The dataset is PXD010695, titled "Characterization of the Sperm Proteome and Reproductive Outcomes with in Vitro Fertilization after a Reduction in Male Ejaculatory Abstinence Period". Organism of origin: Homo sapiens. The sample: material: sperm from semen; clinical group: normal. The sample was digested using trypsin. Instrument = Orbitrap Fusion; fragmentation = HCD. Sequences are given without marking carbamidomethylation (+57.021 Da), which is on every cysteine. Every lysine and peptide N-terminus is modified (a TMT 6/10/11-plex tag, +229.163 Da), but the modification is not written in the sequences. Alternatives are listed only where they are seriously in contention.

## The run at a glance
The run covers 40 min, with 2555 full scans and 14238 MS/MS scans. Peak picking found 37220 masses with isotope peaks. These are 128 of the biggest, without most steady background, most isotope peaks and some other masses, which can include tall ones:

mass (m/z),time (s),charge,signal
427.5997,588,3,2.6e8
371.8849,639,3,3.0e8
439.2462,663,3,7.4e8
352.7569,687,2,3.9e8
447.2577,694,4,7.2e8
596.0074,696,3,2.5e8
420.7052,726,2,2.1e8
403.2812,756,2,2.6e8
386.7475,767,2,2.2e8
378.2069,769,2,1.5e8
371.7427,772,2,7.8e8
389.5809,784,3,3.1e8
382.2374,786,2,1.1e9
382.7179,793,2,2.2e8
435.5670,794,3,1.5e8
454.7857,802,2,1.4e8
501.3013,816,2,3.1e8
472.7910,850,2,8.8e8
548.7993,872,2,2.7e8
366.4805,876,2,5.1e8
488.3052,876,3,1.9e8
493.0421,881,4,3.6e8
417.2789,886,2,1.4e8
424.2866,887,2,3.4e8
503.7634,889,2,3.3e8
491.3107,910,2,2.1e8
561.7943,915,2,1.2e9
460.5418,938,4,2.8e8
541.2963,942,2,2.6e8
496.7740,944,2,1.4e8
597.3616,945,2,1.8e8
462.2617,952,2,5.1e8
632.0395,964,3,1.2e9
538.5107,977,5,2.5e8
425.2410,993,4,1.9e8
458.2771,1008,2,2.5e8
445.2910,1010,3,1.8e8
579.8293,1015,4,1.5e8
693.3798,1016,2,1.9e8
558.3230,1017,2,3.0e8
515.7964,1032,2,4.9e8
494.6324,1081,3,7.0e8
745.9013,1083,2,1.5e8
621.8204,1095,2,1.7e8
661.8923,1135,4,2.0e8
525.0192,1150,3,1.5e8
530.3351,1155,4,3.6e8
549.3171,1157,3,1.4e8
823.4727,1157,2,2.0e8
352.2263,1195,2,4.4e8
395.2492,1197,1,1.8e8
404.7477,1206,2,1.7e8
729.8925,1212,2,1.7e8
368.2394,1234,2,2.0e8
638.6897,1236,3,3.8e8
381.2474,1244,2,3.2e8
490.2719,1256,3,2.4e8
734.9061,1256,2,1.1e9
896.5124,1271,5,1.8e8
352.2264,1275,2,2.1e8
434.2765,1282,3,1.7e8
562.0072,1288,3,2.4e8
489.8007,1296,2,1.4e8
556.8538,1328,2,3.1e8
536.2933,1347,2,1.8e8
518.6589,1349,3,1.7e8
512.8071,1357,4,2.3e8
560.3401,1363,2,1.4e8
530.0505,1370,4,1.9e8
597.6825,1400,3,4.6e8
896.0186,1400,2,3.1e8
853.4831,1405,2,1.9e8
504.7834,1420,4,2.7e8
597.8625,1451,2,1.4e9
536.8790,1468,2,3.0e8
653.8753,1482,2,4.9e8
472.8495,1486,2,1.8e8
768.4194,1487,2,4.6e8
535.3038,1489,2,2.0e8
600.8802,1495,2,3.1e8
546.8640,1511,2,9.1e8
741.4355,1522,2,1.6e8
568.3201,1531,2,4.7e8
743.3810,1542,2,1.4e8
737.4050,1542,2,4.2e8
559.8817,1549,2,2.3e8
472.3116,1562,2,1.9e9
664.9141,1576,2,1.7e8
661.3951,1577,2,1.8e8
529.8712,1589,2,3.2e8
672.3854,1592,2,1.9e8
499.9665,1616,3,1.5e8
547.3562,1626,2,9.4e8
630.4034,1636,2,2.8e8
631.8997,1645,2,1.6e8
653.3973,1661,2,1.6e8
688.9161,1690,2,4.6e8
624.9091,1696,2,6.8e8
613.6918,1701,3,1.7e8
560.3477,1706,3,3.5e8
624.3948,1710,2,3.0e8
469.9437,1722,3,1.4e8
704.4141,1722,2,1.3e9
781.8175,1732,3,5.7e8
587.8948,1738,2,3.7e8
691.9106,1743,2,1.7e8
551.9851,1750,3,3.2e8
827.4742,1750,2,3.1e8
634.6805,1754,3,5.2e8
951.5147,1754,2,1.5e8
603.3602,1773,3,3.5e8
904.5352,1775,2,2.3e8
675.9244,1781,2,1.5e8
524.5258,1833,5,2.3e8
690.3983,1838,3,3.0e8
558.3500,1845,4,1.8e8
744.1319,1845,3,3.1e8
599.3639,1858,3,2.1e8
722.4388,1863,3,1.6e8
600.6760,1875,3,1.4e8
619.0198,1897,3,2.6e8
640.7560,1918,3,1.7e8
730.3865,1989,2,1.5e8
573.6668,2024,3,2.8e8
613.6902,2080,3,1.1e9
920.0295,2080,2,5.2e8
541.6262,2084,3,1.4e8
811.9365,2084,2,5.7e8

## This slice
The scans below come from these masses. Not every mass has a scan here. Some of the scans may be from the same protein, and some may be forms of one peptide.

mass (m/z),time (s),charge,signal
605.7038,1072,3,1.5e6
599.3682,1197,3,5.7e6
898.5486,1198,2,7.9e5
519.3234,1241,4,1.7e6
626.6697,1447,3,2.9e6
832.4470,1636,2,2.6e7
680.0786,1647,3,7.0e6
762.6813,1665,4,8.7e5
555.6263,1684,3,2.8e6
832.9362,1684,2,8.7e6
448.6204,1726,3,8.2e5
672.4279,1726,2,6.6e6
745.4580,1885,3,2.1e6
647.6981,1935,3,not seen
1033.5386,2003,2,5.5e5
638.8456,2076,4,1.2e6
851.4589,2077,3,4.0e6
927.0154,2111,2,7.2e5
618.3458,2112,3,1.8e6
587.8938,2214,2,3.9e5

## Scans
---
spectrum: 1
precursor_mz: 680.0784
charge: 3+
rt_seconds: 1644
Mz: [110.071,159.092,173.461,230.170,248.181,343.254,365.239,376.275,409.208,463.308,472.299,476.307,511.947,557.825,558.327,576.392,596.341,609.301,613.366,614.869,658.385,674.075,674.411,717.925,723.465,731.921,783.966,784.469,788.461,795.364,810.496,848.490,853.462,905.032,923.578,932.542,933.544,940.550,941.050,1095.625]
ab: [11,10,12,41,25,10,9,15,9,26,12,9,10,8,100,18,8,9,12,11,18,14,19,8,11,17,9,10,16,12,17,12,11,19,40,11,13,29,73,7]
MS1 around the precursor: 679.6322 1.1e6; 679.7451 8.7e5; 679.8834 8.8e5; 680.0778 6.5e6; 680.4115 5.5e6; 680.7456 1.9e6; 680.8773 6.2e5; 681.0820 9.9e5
Top candidate: LENKGDLSFLSK, 99%
Protein: Outer dynein arm-docking complex subunit 4 (ODAD4, Q96NG3)
Fragment annotation: 230.170: whole tag | 343.254: b1 | 376.275: y1 | 463.308: y2 | 472.299: b2 | 558.327: b6²⁺ | 576.392: y3 | 614.869: b7²⁺ | 658.385: b8²⁺ | 674.075: p-H2O³⁺ | 674.411: p-H2O³⁺ 13C | 723.465: y4 | 731.921: b9²⁺ | 783.966: y10²⁺ | 784.469: y10²⁺ 13C | 788.461: b10²⁺ | 810.496: y5 | 848.490: y11²⁺ | 923.578: y6 | 1095.625: y8

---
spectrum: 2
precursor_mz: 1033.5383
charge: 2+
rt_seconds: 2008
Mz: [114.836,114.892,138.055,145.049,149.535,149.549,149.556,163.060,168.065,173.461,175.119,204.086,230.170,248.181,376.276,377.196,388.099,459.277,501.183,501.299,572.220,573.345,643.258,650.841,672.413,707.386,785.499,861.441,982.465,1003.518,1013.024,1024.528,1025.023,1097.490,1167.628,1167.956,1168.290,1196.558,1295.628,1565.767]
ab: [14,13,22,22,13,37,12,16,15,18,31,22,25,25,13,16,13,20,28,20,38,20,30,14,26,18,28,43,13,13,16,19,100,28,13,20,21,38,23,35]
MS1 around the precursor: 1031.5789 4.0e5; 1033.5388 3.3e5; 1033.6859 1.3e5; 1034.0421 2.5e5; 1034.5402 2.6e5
Top candidate: DRPMEESLLLFEAMR, 90%
Protein: Glutamine--tRNA ligase (QARS1, P47897)
Fragment annotation: 175.119: y1 | 230.170: whole tag | 377.196: y3 | 501.299: b2 | 650.841: b9²⁺ | 707.386: b10²⁺ | 861.441: y14²⁺ | 1024.528: p-H2O²⁺ | 1025.023: p-NH3²⁺ | 1565.767: y13

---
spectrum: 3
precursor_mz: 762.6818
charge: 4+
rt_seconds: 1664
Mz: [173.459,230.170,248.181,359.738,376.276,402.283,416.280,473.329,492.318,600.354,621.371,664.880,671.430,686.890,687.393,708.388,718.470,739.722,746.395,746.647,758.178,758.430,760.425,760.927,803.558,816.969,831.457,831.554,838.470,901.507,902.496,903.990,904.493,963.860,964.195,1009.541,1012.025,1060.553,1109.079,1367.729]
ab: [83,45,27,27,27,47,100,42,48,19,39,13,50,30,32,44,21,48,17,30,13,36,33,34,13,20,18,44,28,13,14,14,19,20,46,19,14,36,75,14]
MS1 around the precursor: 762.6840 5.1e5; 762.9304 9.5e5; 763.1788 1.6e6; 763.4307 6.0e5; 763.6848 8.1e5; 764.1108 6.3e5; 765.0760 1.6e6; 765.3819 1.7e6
Top candidate: MKIPPSEMFLSETDKYSK, 99%
Protein: Cysteine--tRNA ligase, cytoplasmic (CARS1, P49589)
Fragment annotation: 230.170: whole tag | 359.738: b2²⁺ | 376.276: y1 | 416.280: b3²⁺ | 492.318: y4²⁺ | 600.354: y6²⁺ | 621.371: b7²⁺ | 664.880: y7²⁺ | 686.890: b8²⁺ | 687.393: b8²⁺ 13C | 708.388: y8²⁺ | 718.470: b2 | 739.722: y15³⁺ | 758.178: p-H2O⁴⁺ | 758.430: p-NH3⁴⁺ | 760.425: b9²⁺ | 760.927: b9²⁺ 13C | 803.558: a3 | 816.969: b10²⁺ | 831.554: b3 | 838.470: y10²⁺ | 903.990: y11²⁺ | 904.493: y11²⁺ 13C | 1012.025: y13²⁺ | 1060.553: y14²⁺ | 1109.079: y15²⁺

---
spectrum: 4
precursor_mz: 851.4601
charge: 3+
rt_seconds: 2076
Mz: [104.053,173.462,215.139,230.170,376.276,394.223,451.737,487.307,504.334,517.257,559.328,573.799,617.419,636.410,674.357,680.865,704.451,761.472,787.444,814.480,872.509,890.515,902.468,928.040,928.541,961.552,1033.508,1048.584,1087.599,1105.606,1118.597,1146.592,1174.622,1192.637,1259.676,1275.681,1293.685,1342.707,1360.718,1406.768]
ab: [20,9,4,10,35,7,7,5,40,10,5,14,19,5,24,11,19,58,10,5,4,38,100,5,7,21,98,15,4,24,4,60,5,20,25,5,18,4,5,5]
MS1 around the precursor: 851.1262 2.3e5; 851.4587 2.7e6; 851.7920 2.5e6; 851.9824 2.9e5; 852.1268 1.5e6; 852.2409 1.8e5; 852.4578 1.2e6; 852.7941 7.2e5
Top candidate: SLEDIDMLLTSGSAEGSLQK, 99%
Protein: Outer dynein arm-docking complex subunit 4 (ODAD4, Q96NG3)
Fragment annotation: 104.053: immonium M | 215.139: LT internal | 230.170: whole tag | 376.276: y1 | 487.307: y2-NH3 | 504.334: y2 | 559.328: b3 | 617.419: y3 | 674.357: b4 | 704.451: y4 | 761.472: y5 | 787.444: b5 | 872.509: y6-H2O | 890.515: y6 | 902.468: b6 | 961.552: y7 | 1033.508: b7 | 1048.584: y8 | 1087.599: y9-H2O | 1105.606: y9 | 1118.597: a8 | 1146.592: b8 | 1174.622: y10-H2O | 1192.637: y10 | 1259.676: b9 | 1275.681: y11-H2O | 1293.685: y11 | 1342.707: b10-H2O | 1360.718: b10 | 1406.768: y12

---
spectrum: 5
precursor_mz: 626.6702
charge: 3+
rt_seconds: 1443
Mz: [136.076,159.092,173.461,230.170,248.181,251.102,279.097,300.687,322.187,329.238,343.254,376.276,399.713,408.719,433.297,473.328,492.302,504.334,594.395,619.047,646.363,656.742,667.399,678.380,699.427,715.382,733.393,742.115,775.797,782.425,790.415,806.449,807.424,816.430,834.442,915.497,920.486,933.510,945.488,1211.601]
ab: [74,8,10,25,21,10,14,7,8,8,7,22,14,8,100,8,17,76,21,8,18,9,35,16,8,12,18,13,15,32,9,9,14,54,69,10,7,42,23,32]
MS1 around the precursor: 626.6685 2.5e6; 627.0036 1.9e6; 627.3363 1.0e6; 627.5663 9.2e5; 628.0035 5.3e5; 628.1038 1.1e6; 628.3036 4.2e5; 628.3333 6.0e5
Top candidate: LTSDSTVYDYAGK, 99%
Protein: Cytochrome c oxidase subunit 7A2-like, mitochondrial (COX7A2L, O14548)
Fragment annotation: 136.076: immonium Y | 230.170: whole tag | 251.102: YD-CO internal | 279.097: YD internal | 343.254: b1 | 376.276: y1 | 433.297: y2 | 504.334: y3 | 646.363: b4 | 667.399: y4 | 715.382: b5-H2O | 733.393: b5 | 782.425: y5 | 806.449: a6 | 816.430: b6-H2O | 834.442: b6 | 915.497: b7-H2O | 933.510: b7 | 945.488: y6 | 1211.601: b9

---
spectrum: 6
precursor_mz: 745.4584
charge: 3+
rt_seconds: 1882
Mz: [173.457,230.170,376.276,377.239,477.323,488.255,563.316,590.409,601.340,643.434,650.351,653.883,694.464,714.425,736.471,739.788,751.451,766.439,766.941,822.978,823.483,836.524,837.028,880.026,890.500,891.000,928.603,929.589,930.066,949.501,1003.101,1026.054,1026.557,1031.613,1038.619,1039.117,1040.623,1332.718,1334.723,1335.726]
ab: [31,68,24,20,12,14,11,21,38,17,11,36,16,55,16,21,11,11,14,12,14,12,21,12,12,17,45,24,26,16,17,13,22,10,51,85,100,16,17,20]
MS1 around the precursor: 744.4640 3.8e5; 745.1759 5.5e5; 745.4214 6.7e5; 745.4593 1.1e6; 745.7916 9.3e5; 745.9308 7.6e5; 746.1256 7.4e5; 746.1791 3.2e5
Top candidate: FWSLGEKPQILTK, 99%
Protein: Matrix-remodeling-associated protein 5 (MXRA5, Q9NR99)
Fragment annotation: 230.170: whole tag | 376.276: y1 | 377.239: b1 | 477.323: y2 | 563.316: b2 | 590.409: y3 | 643.434: y7²⁺ | 650.351: b3 | 653.883: b7²⁺ | 736.471: y9²⁺ | 739.788: p-NH3³⁺ | 766.439: b9²⁺ | 766.941: b9²⁺ 13C | 822.978: b10²⁺ | 823.483: b10²⁺ 13C | 836.524: y11²⁺ | 837.028: y11²⁺ 13C | 928.603: y6 | 949.501: b6

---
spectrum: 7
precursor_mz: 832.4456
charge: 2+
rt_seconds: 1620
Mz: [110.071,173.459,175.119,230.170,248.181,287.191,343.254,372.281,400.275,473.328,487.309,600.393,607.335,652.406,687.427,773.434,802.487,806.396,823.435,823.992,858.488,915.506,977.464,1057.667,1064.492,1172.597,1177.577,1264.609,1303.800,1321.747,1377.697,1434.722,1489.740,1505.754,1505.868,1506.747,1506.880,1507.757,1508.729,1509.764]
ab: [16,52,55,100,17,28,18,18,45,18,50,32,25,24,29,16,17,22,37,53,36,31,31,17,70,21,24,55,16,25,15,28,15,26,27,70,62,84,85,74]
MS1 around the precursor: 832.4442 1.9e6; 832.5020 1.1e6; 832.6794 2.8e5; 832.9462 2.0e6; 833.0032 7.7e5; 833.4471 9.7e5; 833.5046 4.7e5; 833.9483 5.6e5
Top candidate: GLSISGNGPCLGFR, 99%
Protein: Long-chain-fatty-acid--CoA ligase 6 (ACSL6, Q9UKU0)
Fragment annotation: 175.119: y1 | 230.170: whole tag | 287.191: b1 | 372.281: a2 | 400.275: b2 | 487.309: b3 | 600.393: b4 | 687.427: b5 | 806.396: y7 | 823.435: p-H2O²⁺ | 858.488: b7 | 915.506: b8 | 977.464: y9 | 1064.492: y10 | 1172.597: b10 | 1177.577: y11 | 1264.609: y12 | 1377.697: y13
Likely also present: LVKEEVFWR (2+), giving 607.335: y4 | 1057.667: b5 | 1303.800: b7 | 1321.747: y8

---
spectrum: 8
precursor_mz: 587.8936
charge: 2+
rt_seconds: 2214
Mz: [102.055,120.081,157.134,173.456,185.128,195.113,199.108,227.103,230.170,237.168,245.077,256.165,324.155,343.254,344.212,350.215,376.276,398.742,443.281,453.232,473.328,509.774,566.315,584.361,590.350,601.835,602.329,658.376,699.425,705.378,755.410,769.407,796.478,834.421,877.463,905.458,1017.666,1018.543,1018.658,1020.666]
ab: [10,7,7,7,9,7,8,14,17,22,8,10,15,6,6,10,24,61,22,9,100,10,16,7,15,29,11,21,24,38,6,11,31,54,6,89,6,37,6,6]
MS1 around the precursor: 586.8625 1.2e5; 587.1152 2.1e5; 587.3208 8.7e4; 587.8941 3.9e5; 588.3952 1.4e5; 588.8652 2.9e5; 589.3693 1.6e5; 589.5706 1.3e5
Top candidate: no reliable match

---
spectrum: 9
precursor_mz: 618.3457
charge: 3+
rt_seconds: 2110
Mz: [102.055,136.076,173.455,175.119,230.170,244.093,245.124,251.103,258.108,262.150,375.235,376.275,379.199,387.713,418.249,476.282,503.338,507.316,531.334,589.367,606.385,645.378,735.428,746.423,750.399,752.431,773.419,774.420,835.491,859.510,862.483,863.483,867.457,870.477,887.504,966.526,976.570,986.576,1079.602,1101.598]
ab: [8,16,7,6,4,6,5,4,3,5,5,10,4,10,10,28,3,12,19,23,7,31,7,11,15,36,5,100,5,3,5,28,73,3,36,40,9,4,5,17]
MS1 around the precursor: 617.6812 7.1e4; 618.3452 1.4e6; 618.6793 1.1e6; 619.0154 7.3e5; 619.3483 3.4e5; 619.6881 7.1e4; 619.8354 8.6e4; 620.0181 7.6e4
Top candidate: STLNELVDYITISR, 99%
Protein: Serine/threonine-protein phosphatase 2A 56 kDa regulatory subunit epsilon isoform (PPP2R5E, Q16537)
Fragment annotation: 102.055: immonium E | 136.076: immonium Y | 175.119: y1 | 230.170: whole tag | 244.093: NE internal | 245.124: y2-NH3 | 262.150: y2 | 375.235: y3 | 418.249: b2 | 476.282: y4 | 503.338: a3 | 531.334: b3 | 589.367: y5 | 645.378: b4 | 746.423: a5 | 752.431: y6 | 774.420: b5 | 859.510: a6 | 867.457: y7 | 870.477: b6-NH3 | 887.504: b6 | 966.526: y8 | 986.576: b7 | 1079.602: y9 | 1101.598: b8

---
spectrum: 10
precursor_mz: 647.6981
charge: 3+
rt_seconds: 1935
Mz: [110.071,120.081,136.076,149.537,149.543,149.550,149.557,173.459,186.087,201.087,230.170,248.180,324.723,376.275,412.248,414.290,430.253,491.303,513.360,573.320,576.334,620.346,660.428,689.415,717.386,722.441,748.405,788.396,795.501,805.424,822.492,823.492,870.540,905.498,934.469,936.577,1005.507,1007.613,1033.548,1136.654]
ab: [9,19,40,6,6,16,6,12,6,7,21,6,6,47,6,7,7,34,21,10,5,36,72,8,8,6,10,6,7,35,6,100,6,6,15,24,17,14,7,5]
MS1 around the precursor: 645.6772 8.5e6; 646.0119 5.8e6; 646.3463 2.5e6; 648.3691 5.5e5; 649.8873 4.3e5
Top candidate: IAVFYIAEGQEDK, 99%
Protein: Ral GTPase-activating protein subunit alpha-2 (RALGAPA2, Q2PPJ7)
Fragment annotation: 120.081: immonium F | 136.076: immonium Y | 186.087: GQ internal | 201.087: AE internal | 230.170: whole tag | 376.275: y1 | 414.290: b2 | 491.303: y2 | 513.360: b3 | 620.346: y3 | 660.428: b4 | 748.405: y4 | 788.396: y5-NH3 | 795.501: a5 | 805.424: y5 | 823.492: b5 | 934.469: y6 | 936.577: b6 | 1005.507: y7 | 1007.613: b7 | 1136.654: b8

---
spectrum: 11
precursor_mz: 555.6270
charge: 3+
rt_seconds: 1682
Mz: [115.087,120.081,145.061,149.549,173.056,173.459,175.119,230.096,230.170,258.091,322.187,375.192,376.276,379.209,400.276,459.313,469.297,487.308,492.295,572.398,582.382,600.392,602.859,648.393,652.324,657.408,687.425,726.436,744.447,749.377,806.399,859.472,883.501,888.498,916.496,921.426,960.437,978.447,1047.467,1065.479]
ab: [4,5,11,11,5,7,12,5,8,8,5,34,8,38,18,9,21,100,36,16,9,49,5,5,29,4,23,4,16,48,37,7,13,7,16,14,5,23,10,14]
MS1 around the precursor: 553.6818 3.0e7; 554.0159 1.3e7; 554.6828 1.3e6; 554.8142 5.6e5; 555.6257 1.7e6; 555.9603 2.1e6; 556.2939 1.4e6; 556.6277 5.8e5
Compared with scan 7, the neutral mass is about 0.98 Da heavier. Recurring here: that scan's b2, b3, b4, b5, y1 and y7. Shifted by that mass: that scan's b7 to 859.472, b8 to 916.496, y9 to 978.447, y10 to 1065.479.
Top candidate: GLSISGN(deam)GPCLGFR, 99%
Protein: Long-chain-fatty-acid--CoA ligase 6 (ACSL6, Q9UKU0)
Fragment annotation: 120.081: immonium F | 145.061: SG internal | 173.056: GN(deam) internal | 175.119: y1 | 230.096: PC-CO internal | 230.170: whole tag | 258.091: PC internal | 322.187: y2 | 375.192: y6²⁺ | 379.209: y3 | 400.276: b2 | 459.313: a3 | 469.297: b3-H2O | 487.308: b3 | 492.295: y4 | 572.398: a4 | 582.382: b4-H2O | 600.392: b4 | 652.324: y5 | 687.425: b5 | 726.436: b6-H2O | 744.447: b6 | 749.377: y6 | 806.399: y7 | 859.472: b7 | 888.498: a8 | 916.496: b8 | 921.426: y8 | 978.447: y9 | 1047.467: y10-H2O | 1065.479: y10

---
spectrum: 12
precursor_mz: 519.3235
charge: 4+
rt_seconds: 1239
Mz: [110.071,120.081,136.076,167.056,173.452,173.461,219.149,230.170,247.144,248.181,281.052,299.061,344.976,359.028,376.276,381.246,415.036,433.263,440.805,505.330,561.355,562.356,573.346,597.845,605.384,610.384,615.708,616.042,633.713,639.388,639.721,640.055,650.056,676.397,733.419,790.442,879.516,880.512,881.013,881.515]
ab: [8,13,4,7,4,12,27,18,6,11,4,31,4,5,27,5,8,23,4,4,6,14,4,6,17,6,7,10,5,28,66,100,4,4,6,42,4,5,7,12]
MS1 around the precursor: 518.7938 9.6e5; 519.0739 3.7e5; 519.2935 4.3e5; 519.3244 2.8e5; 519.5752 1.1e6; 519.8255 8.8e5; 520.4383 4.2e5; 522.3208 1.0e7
Top candidate: YKDSIEFKK, 99%
Protein: Serine/threonine-protein kinase 31 (STK31, Q9BXU1)
Fragment annotation: 120.081: immonium F | 136.076: immonium Y | 230.170: whole tag | 376.276: y1 | 433.263: b3²⁺ | 440.805: y3²⁺ | 505.330: y4²⁺ | 561.355: y8³⁺ | 597.845: b6²⁺ | 605.384: y6²⁺

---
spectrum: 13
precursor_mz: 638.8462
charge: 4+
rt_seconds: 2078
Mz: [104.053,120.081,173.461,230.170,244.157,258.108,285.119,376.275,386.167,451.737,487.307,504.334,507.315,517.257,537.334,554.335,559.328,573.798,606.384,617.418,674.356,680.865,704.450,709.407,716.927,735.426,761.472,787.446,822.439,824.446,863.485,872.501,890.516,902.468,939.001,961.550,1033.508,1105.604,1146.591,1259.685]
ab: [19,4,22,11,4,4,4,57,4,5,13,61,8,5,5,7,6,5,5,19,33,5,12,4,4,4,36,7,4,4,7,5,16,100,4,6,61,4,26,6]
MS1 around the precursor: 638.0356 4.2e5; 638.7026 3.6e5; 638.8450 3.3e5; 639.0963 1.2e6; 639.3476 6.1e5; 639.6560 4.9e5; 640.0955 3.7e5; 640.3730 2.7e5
The same neutral mass as scan 4, in a different charge state and at about the same time. Shared peaks include scan 4's y1, y2, y3, y4, y5, y6, y7 and y9.
Top candidate: SLEDIDMLLTSGSAEGSLQK, 99%
Protein: Outer dynein arm-docking complex subunit 4 (ODAD4, Q96NG3)
Fragment annotation: 104.053: immonium M | 230.170: whole tag | 244.157: y2-NH3²⁺ | 258.108: AEG internal | 376.275: y1 | 487.307: y2-NH3 | 504.334: y2 | 559.328: b3 | 617.418: y3 | 674.356: b4 | 704.450: y4 | 761.472: y5 | 787.446: b5 | 872.501: y6-H2O | 890.516: y6 | 902.468: b6 | 961.550: y7 | 1033.508: b7 | 1105.604: y9 | 1146.591: b8 | 1259.685: b9

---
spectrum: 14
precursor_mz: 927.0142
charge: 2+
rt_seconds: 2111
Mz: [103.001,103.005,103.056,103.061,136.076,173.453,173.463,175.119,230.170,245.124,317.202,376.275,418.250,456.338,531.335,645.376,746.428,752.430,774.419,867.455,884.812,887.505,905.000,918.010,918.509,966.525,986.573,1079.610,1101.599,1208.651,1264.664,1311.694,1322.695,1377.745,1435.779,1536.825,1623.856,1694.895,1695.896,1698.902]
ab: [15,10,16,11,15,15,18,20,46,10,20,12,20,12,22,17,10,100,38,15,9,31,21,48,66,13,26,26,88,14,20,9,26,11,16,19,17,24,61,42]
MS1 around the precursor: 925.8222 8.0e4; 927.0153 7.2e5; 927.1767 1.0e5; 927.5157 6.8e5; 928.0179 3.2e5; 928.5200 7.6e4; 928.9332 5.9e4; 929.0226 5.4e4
The same neutral mass as scan 9, at another charge and at about the same time. Recurring here: that scan's b6, b7, b8, y1, y6, y7, y8 and y9.
Top candidate: STLNELVDYITISR, 99%
Protein: Serine/threonine-protein phosphatase 2A 56 kDa regulatory subunit epsilon isoform (PPP2R5E, Q16537)
Fragment annotation: 136.076: immonium Y | 175.119: y1 | 230.170: whole tag | 245.124: y2-NH3 | 317.202: b1 | 418.250: b2 | 531.335: b3 | 645.376: b4 | 746.428: a5 | 752.430: y6 | 774.419: b5 | 867.455: y7 | 887.505: b6 | 918.010: p-H2O²⁺ | 918.509: p-NH3²⁺ | 966.525: y8 | 986.573: b7 | 1079.610: y9 | 1101.599: b8 | 1208.651: y10 | 1264.664: b9 | 1322.695: y11 | 1377.745: b10 | 1435.779: y12 | 1536.825: y13

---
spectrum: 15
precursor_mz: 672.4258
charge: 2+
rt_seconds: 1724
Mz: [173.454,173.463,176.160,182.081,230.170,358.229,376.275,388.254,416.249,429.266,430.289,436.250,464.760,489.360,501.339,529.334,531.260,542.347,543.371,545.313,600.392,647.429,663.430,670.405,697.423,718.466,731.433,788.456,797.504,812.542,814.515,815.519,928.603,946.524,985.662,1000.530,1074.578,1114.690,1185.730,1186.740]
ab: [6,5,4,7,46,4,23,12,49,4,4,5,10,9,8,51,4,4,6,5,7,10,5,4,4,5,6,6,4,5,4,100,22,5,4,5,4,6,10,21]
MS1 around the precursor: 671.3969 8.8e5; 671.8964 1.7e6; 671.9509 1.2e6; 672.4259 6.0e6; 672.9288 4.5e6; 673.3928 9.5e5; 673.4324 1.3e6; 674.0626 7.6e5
Top candidate: WLPAGTLK, 99%
Protein: Long-chain-fatty-acid--CoA ligase 6 (ACSL6, Q9UKU0)
Fragment annotation: 230.170: whole tag | 376.275: y1 | 388.254: a1 | 416.249: b1 | 489.360: y2 | 501.339: a2 | 529.334: b2 | 647.429: y4 | 697.423: b4 | 718.466: y5 | 797.504: y6-H2O | 815.519: y6 | 928.603: y7

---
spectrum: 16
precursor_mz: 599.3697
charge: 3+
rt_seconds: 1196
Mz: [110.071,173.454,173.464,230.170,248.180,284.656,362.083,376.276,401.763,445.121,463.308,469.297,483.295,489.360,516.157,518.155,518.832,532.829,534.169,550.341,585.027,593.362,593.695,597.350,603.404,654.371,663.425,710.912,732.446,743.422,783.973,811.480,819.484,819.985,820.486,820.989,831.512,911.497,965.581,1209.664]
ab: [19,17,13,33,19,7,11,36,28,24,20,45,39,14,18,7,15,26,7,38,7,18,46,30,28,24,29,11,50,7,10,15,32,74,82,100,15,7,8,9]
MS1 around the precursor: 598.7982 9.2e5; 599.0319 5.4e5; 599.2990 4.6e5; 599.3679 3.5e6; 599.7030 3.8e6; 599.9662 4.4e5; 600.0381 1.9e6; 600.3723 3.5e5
Top candidate: KTNYVENLK, 99%
Protein: Outer dynein arm-docking complex subunit 4 (ODAD4, Q96NG3)
Fragment annotation: 230.170: whole tag | 376.276: y1 | 401.763: b3²⁺ | 483.295: b4²⁺ | 489.360: y2 | 532.829: b5²⁺ | 593.362: p-H2O³⁺ | 593.695: p-NH3³⁺ | 597.350: b6²⁺ | 603.404: y3 | 654.371: b7²⁺ | 710.912: b8²⁺ | 732.446: y4 | 831.512: y5 | 965.581: b4 | 1209.664: y8

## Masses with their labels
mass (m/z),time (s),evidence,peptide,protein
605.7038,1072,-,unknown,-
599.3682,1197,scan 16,KTNYVENLK,ODAD4
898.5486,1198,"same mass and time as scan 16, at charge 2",KTNYVENLK,ODAD4
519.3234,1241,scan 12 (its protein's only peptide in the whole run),YKDSIEFKK,STK31 (rests on one peptide)
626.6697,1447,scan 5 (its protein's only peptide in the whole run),LTSDSTVYDYAGK,COX7A2L (rests on one peptide)
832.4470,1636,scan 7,GLSISGNGPCLGFR,ACSL6
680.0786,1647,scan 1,LENKGDLSFLSK,ODAD4
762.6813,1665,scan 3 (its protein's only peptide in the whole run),MKIPPSEMFLSETDKYSK,CARS1 (rests on one peptide)
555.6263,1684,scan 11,GLSISGN(deam)GPCLGFR,ACSL6
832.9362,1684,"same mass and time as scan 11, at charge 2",GLSISGN(deam)GPCLGFR,ACSL6
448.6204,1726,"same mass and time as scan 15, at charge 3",WLPAGTLK,ACSL6
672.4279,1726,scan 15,WLPAGTLK,ACSL6
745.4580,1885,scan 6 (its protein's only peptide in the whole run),FWSLGEKPQILTK,MXRA5 (rests on one peptide)
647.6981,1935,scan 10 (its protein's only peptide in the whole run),IAVFYIAEGQEDK,RALGAPA2 (rests on one peptide)
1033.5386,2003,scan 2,DRPMEESLLLFEAMR,QARS1
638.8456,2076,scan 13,SLEDIDMLLTSGSAEGSLQK,ODAD4
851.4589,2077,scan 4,SLEDIDMLLTSGSAEGSLQK,ODAD4
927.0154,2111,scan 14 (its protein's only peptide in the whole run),STLNELVDYITISR,PPP2R5E (rests on one peptide)
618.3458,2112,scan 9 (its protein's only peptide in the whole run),STLNELVDYITISR,PPP2R5E (rests on one peptide)
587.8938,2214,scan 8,unknown,-

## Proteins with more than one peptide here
- Scans 1, 4, 13 and 16: 3 peptides of Outer dynein arm-docking complex subunit 4 (ODAD4, Q96NG3). These scans cover residues 139-150, 277-296 and 496-504 of its 672 residues.
- Scans 7, 11 and 15: 2 peptides of Long-chain-fatty-acid--CoA ligase 6 (ACSL6, Q9UKU0). These scans cover residues 99-112 and 544-551 of its 697 residues.